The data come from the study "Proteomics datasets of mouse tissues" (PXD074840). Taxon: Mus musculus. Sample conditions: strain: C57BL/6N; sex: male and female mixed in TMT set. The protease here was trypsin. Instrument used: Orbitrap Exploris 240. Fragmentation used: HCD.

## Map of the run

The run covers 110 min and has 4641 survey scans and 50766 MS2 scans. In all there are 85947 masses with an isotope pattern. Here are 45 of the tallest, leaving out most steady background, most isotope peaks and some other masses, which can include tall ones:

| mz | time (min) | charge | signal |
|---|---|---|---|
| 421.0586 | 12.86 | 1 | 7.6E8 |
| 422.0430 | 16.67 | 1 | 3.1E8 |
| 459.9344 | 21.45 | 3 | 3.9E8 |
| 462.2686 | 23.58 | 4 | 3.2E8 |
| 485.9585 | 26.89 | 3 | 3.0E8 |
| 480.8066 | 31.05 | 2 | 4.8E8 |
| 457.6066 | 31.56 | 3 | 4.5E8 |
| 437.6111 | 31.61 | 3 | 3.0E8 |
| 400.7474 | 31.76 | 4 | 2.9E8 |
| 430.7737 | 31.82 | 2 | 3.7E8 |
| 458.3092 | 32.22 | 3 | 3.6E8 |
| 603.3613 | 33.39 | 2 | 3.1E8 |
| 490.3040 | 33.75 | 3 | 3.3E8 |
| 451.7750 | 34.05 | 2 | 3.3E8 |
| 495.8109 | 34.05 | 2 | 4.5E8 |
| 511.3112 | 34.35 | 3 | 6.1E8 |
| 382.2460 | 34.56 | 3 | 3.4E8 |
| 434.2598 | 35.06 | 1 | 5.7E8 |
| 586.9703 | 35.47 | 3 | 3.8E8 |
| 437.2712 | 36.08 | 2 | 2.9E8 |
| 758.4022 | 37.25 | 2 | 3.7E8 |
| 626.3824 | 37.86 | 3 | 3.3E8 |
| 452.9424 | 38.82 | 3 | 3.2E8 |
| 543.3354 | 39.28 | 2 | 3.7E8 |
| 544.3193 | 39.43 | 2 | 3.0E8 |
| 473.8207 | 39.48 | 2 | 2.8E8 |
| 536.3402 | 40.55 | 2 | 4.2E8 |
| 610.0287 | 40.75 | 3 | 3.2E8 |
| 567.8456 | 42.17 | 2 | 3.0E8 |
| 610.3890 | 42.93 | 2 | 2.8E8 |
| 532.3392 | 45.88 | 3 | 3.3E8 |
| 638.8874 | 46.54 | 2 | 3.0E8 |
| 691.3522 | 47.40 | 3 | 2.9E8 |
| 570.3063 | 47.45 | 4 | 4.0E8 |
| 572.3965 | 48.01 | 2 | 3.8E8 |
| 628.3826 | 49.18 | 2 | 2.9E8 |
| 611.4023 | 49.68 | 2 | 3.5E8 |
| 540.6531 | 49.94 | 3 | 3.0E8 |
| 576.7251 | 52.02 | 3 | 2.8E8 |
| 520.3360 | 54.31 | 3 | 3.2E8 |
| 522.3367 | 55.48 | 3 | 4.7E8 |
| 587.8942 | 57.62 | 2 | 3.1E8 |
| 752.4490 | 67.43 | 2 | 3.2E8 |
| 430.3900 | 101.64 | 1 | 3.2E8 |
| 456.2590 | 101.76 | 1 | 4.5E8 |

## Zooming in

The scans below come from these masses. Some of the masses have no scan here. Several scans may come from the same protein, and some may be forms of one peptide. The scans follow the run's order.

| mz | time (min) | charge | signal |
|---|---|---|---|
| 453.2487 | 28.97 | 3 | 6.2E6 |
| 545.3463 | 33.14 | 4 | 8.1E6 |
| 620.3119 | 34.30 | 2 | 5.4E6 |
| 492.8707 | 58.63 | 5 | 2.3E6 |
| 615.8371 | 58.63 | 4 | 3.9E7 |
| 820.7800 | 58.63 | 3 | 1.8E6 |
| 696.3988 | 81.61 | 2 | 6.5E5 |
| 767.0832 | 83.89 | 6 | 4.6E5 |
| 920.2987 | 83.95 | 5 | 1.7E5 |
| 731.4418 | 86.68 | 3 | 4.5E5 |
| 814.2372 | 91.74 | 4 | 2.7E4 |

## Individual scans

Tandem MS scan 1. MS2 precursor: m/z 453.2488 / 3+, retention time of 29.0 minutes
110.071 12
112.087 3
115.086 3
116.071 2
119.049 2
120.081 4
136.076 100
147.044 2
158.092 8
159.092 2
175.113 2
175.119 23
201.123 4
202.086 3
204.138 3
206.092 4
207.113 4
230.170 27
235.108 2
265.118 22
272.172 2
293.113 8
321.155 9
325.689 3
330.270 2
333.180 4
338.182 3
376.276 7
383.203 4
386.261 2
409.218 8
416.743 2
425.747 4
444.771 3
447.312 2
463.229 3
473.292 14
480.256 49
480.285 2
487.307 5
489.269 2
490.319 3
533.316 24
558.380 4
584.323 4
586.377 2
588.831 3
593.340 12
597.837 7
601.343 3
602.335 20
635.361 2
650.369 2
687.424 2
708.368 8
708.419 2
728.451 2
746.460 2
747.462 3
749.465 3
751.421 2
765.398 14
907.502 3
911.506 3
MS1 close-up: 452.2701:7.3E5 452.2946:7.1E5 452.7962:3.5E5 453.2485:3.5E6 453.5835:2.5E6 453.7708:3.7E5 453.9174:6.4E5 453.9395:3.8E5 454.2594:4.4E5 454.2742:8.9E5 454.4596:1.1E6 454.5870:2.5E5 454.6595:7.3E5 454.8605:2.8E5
Leading candidate: YEK(tmt)DIAAYR, very strong
Fragment assignments:
110.071 12 n/a
112.087 3 immonium R-NH3
115.086 3 n/a
116.071 2 n/a
119.049 2 n/a
120.081 4 n/a
136.076 100 immonium Y
147.044 2 n/a
158.092 8 y1-NH3
159.092 2 n/a
175.113 2 n/a
175.119 23 y1
201.123 4 n/a
202.086 3 n/a
204.138 3 n/a
206.092 4 n/a
207.113 4 internal AY-CO
230.170 27 tag ion
235.108 2 internal AY
265.118 22 a2
272.172 2 n/a
293.113 8 b2
321.155 9 y2-NH3
325.689 3 b3++
330.270 2 n/a
333.180 4 n/a
338.182 3 y2
376.276 7 n/a
383.203 4 b4++
386.261 2 n/a
409.218 8 y3
416.743 2 n/a
425.747 4 n/a
444.771 3 n/a
447.312 2 n/a
463.229 3 y4-NH3
473.292 14 internal K(tmt)D
480.256 49 y4
480.285 2 n/a
487.307 5 internal EK(tmt)
489.269 2 n/a
490.319 3 n/a
533.316 24 y7++
558.380 4 n/a
584.323 4 internal EK(tmt)D-H2O
586.377 2 internal K(tmt)DI
588.831 3 y8-H2O++
593.340 12 y5
597.837 7 y8++
601.343 3 n/a
602.335 20 internal EK(tmt)D
635.361 2 n/a
650.369 2 b3
687.424 2 n/a
708.368 8 y6
708.419 2 n/a
728.451 2 n/a
746.460 2 n/a
747.462 3 n/a
749.465 3 n/a
751.421 2 n/a
765.398 14 b4
907.502 3 n/a
911.506 3 n/a

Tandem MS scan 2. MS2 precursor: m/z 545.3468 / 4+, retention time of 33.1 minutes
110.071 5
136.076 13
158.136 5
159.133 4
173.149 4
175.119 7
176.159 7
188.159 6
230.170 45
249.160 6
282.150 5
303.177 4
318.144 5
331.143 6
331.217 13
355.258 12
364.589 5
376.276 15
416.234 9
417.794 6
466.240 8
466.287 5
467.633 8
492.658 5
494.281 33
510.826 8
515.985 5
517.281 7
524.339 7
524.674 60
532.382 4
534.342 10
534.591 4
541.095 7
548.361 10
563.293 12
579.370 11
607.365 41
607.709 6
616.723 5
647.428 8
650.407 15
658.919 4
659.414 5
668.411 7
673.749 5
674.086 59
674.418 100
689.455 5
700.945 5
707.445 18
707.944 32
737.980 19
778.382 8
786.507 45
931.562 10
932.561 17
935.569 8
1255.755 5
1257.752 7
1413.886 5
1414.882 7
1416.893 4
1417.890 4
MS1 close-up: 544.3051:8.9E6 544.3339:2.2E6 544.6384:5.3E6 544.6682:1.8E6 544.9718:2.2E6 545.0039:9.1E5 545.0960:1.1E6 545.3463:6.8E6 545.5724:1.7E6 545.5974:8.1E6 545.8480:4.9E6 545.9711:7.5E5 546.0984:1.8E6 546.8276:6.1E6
Leading candidate: (tmt)-TYIPPK(tmt)GETK(tmt)K(tmt), very strong
Fragment assignments:
110.071 5 n/a
136.076 13 immonium Y
158.136 5 n/a
159.133 4 n/a
173.149 4 n/a
175.119 7 n/a
176.159 7 n/a
188.159 6 n/a
230.170 45 tag ion
249.160 6 n/a
282.150 5 n/a
303.177 4 n/a
318.144 5 n/a
331.143 6 n/a
331.217 13 b1
355.258 12 n/a
364.589 5 n/a
376.276 15 y1
416.234 9 n/a
417.794 6 y3++
466.240 8 n/a
466.287 5 a2
467.633 8 n/a
492.658 5 n/a
494.281 33 b2
510.826 8 y5++
515.985 5 n/a
517.281 7 n/a
524.339 7 n/a
524.674 60 y8+++
532.382 4 n/a
534.342 10 n/a
534.591 4 n/a
541.095 7 prec-NH3++++
548.361 10 n/a
563.293 12 n/a
579.370 11 a3
607.365 41 b3
607.709 6 n/a
616.723 5 y10+++
647.428 8 n/a
650.407 15 n/a
658.919 4 n/a
659.414 5 n/a
668.411 7 n/a
673.749 5 n/a
674.086 59 n/a
674.418 100 n/a
689.455 5 y6++
700.945 5 n/a
707.445 18 n/a
707.944 32 n/a
737.980 19 y7++
778.382 8 n/a
786.507 45 y8++
931.562 10 n/a
932.561 17 n/a
935.569 8 n/a
1255.755 5 n/a
1257.752 7 n/a
1413.886 5 n/a
1414.882 7 n/a
1416.893 4 n/a
1417.890 4 n/a

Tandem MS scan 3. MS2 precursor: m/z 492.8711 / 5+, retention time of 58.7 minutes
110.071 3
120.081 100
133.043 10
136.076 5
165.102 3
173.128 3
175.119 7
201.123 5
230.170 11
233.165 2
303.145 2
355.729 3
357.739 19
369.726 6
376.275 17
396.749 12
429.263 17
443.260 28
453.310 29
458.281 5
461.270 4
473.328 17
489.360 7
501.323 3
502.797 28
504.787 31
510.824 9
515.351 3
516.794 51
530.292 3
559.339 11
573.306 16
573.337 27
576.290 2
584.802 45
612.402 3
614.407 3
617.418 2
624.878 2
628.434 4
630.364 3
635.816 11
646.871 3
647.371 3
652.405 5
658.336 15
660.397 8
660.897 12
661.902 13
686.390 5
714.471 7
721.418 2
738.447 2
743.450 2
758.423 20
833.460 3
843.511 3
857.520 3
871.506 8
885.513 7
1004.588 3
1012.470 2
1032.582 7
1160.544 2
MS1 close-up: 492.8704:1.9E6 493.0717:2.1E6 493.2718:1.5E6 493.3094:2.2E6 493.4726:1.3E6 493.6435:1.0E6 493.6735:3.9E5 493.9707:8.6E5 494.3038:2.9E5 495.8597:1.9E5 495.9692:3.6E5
Leading candidate: (tmt)-RPPSAFFLFC(cam)SEYRPK(tmt), very strong
Fragment assignments:
110.071 3 n/a
120.081 100 immonium F
133.043 10 immonium C(cam)
136.076 5 immonium Y
165.102 3 n/a
173.128 3 n/a
175.119 7 n/a
201.123 5 n/a
230.170 11 tag ion
233.165 2 n/a
303.145 2 n/a
355.729 3 n/a
357.739 19 n/a
369.726 6 b5++
376.275 17 y1
396.749 12 y4++
429.263 17 n/a
443.260 28 b6++
453.310 29 n/a
458.281 5 n/a
461.270 4 y5++
473.328 17 y2
489.360 7 n/a
501.323 3 n/a
502.797 28 n/a
504.787 31 y6++
510.824 9 n/a
515.351 3 n/a
516.794 51 b7++
530.292 3 n/a
559.339 11 n/a
573.306 16 n/a
573.337 27 b8++
576.290 2 y7-NH3++
584.802 45 y7++
612.402 3 y3-NH3
614.407 3 n/a
617.418 2 n/a
624.878 2 n/a
628.434 4 n/a
630.364 3 n/a
635.816 11 n/a
646.871 3 b9++
647.371 3 b9++ M+1
652.405 5 n/a
658.336 15 y8++
660.397 8 n/a
660.897 12 n/a
661.902 13 n/a
686.390 5 n/a
714.471 7 n/a
721.418 2 b5-NH3
738.447 2 b5
743.450 2 n/a
758.423 20 n/a
833.460 3 n/a
843.511 3 n/a
857.520 3 a6
871.506 8 n/a
885.513 7 b6
1004.588 3 a7
1012.470 2 n/a
1032.582 7 b7
1160.544 2 n/a

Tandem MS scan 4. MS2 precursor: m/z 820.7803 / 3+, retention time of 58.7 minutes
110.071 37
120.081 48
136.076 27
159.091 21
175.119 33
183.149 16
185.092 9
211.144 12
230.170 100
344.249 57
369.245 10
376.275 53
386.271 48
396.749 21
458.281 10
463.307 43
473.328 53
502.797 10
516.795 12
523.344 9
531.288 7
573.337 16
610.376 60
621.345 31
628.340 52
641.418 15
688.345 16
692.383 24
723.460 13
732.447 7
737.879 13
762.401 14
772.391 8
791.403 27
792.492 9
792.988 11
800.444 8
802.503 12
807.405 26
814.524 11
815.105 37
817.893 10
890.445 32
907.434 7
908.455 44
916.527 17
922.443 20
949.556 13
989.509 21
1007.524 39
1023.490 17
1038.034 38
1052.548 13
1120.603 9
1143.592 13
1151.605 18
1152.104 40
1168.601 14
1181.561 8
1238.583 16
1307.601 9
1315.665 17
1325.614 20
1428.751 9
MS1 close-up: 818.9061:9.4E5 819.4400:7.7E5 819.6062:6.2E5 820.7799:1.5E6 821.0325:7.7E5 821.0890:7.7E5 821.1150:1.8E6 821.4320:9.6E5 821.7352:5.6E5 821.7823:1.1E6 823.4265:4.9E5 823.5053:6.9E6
The same neutral mass as scan 3, in a different charge state and at about the same time. Shared peaks include that scan's b7++, b8++, y1, y2 and y4++.
Leading candidate: (tmt)-RPPSAFFLFC(cam)SEYRPK(tmt), very strong
Fragment assignments:
110.071 37 n/a
120.081 48 immonium F
136.076 27 immonium Y
159.091 21 n/a
175.119 33 n/a
183.149 16 n/a
185.092 9 n/a
211.144 12 n/a
230.170 100 tag ion
344.249 57 n/a
369.245 10 n/a
376.275 53 y1
386.271 48 b1
396.749 21 y4++
458.281 10 n/a
463.307 43 n/a
473.328 53 y2
502.797 10 n/a
516.795 12 b7++
523.344 9 n/a
531.288 7 n/a
573.337 16 b8++
610.376 60 n/a
621.345 31 n/a
628.340 52 n/a
641.418 15 n/a
688.345 16 n/a
692.383 24 n/a
723.460 13 n/a
732.447 7 n/a
737.879 13 n/a
762.401 14 n/a
772.391 8 n/a
791.403 27 n/a
792.492 9 y4
792.988 11 n/a
800.444 8 n/a
802.503 12 n/a
807.405 26 n/a
814.524 11 n/a
815.105 37 prec-NH3+++
817.893 10 n/a
890.445 32 n/a
907.434 7 n/a
908.455 44 n/a
916.527 17 n/a
922.443 20 n/a
949.556 13 n/a
989.509 21 y14++
1007.524 39 n/a
1023.490 17 n/a
1038.034 38 y15++
1052.548 13 n/a
1120.603 9 n/a
1143.592 13 n/a
1151.605 18 n/a
1152.104 40 n/a
1168.601 14 y7
1181.561 8 n/a
1238.583 16 n/a
1307.601 9 n/a
1315.665 17 y8
1325.614 20 n/a
1428.751 9 y9

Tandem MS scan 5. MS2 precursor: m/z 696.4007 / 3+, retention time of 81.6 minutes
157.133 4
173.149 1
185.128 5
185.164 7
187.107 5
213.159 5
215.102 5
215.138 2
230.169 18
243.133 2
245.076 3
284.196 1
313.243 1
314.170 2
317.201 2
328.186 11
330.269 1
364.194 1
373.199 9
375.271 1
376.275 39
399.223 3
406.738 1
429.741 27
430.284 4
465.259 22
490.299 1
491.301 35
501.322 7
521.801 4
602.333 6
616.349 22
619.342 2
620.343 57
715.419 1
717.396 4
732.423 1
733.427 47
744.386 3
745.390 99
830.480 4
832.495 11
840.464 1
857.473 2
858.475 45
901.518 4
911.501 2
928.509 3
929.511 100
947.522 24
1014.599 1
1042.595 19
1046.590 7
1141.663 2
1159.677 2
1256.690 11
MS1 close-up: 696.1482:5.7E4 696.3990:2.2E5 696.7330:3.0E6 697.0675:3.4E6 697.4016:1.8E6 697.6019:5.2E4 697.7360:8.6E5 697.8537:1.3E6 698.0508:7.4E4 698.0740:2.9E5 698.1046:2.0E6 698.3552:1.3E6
Leading candidate: unknown

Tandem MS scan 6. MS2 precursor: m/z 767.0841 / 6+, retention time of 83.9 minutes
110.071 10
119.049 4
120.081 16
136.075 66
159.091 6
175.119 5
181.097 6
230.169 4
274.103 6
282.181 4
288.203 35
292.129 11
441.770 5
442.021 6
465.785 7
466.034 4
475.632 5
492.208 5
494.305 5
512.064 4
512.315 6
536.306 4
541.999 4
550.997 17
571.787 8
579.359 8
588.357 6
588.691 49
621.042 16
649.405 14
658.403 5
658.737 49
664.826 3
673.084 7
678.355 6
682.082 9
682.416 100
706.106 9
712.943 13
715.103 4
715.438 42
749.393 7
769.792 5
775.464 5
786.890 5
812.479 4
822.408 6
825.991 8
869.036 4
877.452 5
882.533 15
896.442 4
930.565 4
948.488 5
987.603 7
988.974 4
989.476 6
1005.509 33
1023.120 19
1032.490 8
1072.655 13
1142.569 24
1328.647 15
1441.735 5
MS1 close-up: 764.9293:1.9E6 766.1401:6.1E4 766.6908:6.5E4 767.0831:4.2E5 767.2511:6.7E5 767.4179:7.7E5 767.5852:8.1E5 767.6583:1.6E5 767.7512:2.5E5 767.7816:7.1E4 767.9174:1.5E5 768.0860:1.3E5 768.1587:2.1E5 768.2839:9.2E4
Leading candidate: (tmt)-EVK(tmt)DK(tmt)HPELPLAVYQVSGEFAMLWHGAQAGAFDLR, very strong
Fragment assignments:
110.071 10 immonium H
119.049 4 n/a
120.081 16 immonium F
136.075 66 immonium Y
159.091 6 immonium W
175.119 5 y1
181.097 6 n/a
230.169 4 tag ion
274.103 6 internal SGE
282.181 4 internal PLA
288.203 35 y2
292.129 11 internal YQ
441.770 5 n/a
442.021 6 n/a
465.785 7 b4++
466.034 4 n/a
475.632 5 b6+++
492.208 5 n/a
494.305 5 n/a
512.064 4 n/a
512.315 6 n/a
536.306 4 n/a
541.999 4 n/a
550.997 17 b8+++
571.787 8 y11++
579.359 8 n/a
588.357 6 n/a
588.691 49 b9+++
621.042 16 b10+++
649.405 14 n/a
658.403 5 n/a
658.737 49 b11+++
664.826 3 y12++
673.084 7 n/a
678.355 6 y6
682.082 9 n/a
682.416 100 b12+++
706.106 9 n/a
712.943 13 b6++
715.103 4 n/a
715.438 42 b13+++
749.393 7 y7
769.792 5 b14+++
775.464 5 n/a
786.890 5 y14++
812.479 4 b15+++
822.408 6 y15++
825.991 8 b8++
869.036 4 n/a
877.452 5 y8
882.533 15 b9++
896.442 4 n/a
930.565 4 b4
948.488 5 y9
987.603 7 b11++
988.974 4 y18++
989.476 6 y18++ M+1
1005.509 33 y10
1023.120 19 b12++
1032.490 8 y19++
1072.655 13 b13++
1142.569 24 y11
1328.647 15 y12
1441.735 5 y13

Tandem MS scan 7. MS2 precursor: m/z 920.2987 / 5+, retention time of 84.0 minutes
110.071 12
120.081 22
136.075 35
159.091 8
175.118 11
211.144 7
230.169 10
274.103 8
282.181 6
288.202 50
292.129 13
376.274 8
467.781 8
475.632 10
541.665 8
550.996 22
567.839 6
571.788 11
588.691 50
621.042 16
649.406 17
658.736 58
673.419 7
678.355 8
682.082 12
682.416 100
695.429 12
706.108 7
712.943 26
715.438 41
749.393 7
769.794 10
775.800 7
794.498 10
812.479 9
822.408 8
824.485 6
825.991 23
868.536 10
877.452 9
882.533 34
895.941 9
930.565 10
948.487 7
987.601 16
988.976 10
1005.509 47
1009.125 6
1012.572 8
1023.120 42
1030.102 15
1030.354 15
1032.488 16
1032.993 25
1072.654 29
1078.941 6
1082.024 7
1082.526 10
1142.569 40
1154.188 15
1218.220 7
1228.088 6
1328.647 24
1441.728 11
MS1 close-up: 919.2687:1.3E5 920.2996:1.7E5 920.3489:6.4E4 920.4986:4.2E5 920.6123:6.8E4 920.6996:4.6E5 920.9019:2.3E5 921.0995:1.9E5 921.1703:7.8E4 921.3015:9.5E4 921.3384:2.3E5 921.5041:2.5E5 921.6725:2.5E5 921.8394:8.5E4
Same neutral mass as scan 6, at another charge and at about the same time. Recurring here: scan 6's y10, y11, y11++, y12, y13, y15++, y18++ and y19++.
Leading candidate: (tmt)-EVK(tmt)DK(tmt)HPELPLAVYQVSGEFAMLWHGAQAGAFDLR, very strong
Fragment assignments:
110.071 12 immonium H
120.081 22 immonium F
136.075 35 immonium Y
159.091 8 immonium W
175.118 11 y1
211.144 7 internal LP
230.169 10 tag ion
274.103 8 internal SGE
282.181 6 internal PLA
288.202 50 y2
292.129 13 internal YQ
376.274 8 n/a
467.781 8 n/a
475.632 10 b6+++
541.665 8 n/a
550.996 22 b8+++
567.839 6 n/a
571.788 11 y11++
588.691 50 b9+++
621.042 16 b10+++
649.406 17 n/a
658.736 58 b11+++
673.419 7 n/a
678.355 8 y6
682.082 12 n/a
682.416 100 b12+++
695.429 12 n/a
706.108 7 n/a
712.943 26 b6++
715.438 41 b13+++
749.393 7 y7
769.794 10 b14+++
775.800 7 n/a
794.498 10 n/a
812.479 9 b15+++
822.408 8 y15++
824.485 6 n/a
825.991 23 b8++
868.536 10 n/a
877.452 9 y8
882.533 34 b9++
895.941 9 y16++
930.565 10 b4
948.487 7 y9
987.601 16 b11++
988.976 10 y18++
1005.509 47 y10
1009.125 6 n/a
1012.572 8 n/a
1023.120 42 b12++
1030.102 15 n/a
1030.354 15 n/a
1032.488 16 y19++
1032.993 25 y19++ M+1
1072.654 29 b13++
1078.941 6 n/a
1082.024 7 y20++
1082.526 10 y20++ M+1
1142.569 40 y11
1154.188 15 b14++
1218.220 7 b15++
1228.088 6 n/a
1328.647 24 y12
1441.728 11 y13

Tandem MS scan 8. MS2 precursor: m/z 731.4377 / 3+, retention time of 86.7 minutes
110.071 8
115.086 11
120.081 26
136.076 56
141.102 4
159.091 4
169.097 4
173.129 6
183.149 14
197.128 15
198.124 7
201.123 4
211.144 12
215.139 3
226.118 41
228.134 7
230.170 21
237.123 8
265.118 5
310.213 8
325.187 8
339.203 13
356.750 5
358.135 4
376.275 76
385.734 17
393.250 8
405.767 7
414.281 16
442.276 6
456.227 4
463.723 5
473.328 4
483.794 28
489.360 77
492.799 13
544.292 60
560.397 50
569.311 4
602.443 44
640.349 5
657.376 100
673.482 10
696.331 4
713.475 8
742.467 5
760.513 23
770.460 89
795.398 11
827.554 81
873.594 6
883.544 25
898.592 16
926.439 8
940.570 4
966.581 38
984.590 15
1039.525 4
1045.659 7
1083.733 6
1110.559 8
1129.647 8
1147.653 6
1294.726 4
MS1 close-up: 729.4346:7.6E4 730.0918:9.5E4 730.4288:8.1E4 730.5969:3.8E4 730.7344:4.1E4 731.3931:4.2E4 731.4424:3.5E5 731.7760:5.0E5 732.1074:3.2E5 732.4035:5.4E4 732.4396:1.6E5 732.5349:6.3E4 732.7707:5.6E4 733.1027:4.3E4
Leading candidate: (tmt)-AGADIIITYFAPQLLK(tmt), strong
Fragment assignments:
110.071 8 n/a
115.086 11 n/a
120.081 26 immonium F
136.076 56 immonium Y
141.102 4 internal AP-CO
159.091 4 n/a
169.097 4 internal AP
173.129 6 n/a
183.149 14 n/a
197.128 15 internal IT-H2O
198.124 7 internal PQ-CO
201.123 4 n/a
211.144 12 n/a
215.139 3 internal IT
226.118 41 internal PQ
228.134 7 n/a
230.170 21 tag ion
237.123 8 internal TY-CO
265.118 5 internal TY
310.213 8 n/a
325.187 8 n/a
339.203 13 internal PQL
356.750 5 n/a
358.135 4 n/a
376.275 76 y1
385.734 17 n/a
393.250 8 n/a
405.767 7 y5-NH3++
414.281 16 y5++
442.276 6 n/a
456.227 4 n/a
463.723 5 n/a
473.328 4 n/a
483.794 28 n/a
489.360 77 y2
492.799 13 n/a
544.292 60 b4
560.397 50 n/a
569.311 4 n/a
602.443 44 y3
640.349 5 n/a
657.376 100 b5
673.482 10 n/a
696.331 4 n/a
713.475 8 y4-NH3
742.467 5 a6
760.513 23 n/a
770.460 89 b6
795.398 11 n/a
827.554 81 y5
873.594 6 n/a
883.544 25 b7
898.592 16 y6
926.439 8 n/a
940.570 4 n/a
966.581 38 b8-H2O
984.590 15 b8
1039.525 4 n/a
1045.659 7 y7
1083.733 6 n/a
1110.559 8 n/a
1129.647 8 b9-H2O
1147.653 6 b9
1294.726 4 b10

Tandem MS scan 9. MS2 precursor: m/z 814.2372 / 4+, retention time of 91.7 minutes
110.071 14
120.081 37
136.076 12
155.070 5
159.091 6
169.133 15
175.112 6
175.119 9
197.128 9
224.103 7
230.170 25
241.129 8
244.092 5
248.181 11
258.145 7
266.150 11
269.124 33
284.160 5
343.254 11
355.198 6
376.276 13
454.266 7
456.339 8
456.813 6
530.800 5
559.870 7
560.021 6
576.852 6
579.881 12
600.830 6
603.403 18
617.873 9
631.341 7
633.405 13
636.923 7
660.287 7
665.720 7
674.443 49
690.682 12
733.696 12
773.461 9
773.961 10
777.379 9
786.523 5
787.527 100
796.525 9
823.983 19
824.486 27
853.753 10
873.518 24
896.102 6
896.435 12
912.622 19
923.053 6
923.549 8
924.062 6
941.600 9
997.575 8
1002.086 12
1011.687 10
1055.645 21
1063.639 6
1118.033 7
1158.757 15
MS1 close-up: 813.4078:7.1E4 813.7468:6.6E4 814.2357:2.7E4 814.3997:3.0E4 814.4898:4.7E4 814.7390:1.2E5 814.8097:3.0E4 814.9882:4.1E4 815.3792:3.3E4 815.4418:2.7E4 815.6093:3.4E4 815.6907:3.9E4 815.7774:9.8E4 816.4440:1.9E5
Leading candidate: (tmt)-IIFALPGNPVSAVVTC(cam)NLFVVPALRK(tmt), very strong
Fragment assignments:
110.071 14 n/a
120.081 37 immonium F
136.076 12 n/a
155.070 5 n/a
159.091 6 n/a
169.133 15 internal PV-CO
175.112 6 n/a
175.119 9 n/a
197.128 9 internal PV
224.103 7 n/a
230.170 25 tag ion
241.129 8 n/a
244.092 5 n/a
248.181 11 n/a
258.145 7 internal VSA
266.150 11 internal PVS-H2O
269.124 33 internal PGN
284.160 5 internal PVS
343.254 11 b1
355.198 6 internal PVSA
376.276 13 y1
454.266 7 internal PVSAV
456.339 8 b2
456.813 6 y6++
530.800 5 n/a
559.870 7 n/a
560.021 6 n/a
576.852 6 n/a
579.881 12 y8++
600.830 6 n/a
603.403 18 b3
617.873 9 n/a
631.341 7 n/a
633.405 13 n/a
636.923 7 n/a
660.287 7 n/a
665.720 7 n/a
674.443 49 b4
690.682 12 n/a
733.696 12 n/a
773.461 9 y11++
773.961 10 y11++ M+1
777.379 9 n/a
786.523 5 n/a
787.527 100 b5
796.525 9 y5-NH3
823.983 19 y12++
824.486 27 y12++ M+1
853.753 10 n/a
873.518 24 y13++
896.102 6 n/a
896.435 12 n/a
912.622 19 y6
923.053 6 y14++
923.549 8 y14++ M+1
924.062 6 n/a
941.600 9 b7
997.575 8 n/a
1002.086 12 y16++
1011.687 10 y7
1055.645 21 b8
1063.639 6 n/a
1118.033 7 n/a
1158.757 15 y8

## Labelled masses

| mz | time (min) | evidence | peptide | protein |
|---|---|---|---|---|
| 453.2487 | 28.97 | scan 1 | YEK(tmt)DIAAYR | Hmgb1 (or a close relative) |
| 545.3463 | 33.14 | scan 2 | (tmt)-TYIPPK(tmt)GETK(tmt)K(tmt) | Hmgb1 |
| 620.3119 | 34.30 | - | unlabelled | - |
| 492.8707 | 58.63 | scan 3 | (tmt)-RPPSAFFLFC(cam)SEYRPK(tmt) | Hmgb1 |
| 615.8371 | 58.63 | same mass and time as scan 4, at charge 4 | (tmt)-RPPSAFFLFC(cam)SEYRPK(tmt) | Hmgb1 |
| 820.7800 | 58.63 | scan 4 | (tmt)-RPPSAFFLFC(cam)SEYRPK(tmt) | Hmgb1 |
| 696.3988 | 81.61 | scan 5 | unlabelled | - |
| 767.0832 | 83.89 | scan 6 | (tmt)-EVK(tmt)DK(tmt)HPELPLAVYQVSGEFAMLWHGAQAGAFDLR | Alad |
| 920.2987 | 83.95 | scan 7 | (tmt)-EVK(tmt)DK(tmt)HPELPLAVYQVSGEFAMLWHGAQAGAFDLR | Alad |
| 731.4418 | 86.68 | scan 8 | (tmt)-AGADIIITYFAPQLLK(tmt) | Alad |
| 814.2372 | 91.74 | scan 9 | (tmt)-IIFALPGNPVSAVVTC(cam)NLFVVPALRK(tmt) | Gphn |

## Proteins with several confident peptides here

- Scans 1, 2, 3 and 4: 3 peptides of High mobility group protein B1 (Hmgb1, P63158). These scans cover residues 77-87, 97-112 and 155-163 of its 215 residues. 1 of the peptides could also come from a close relative.
- Scans 6, 7 and 8: 2 peptides of Delta-aminolevulinic acid dehydratase (Alad, P10518). These scans cover residues 263-297 and 310-325 of its 330 residues.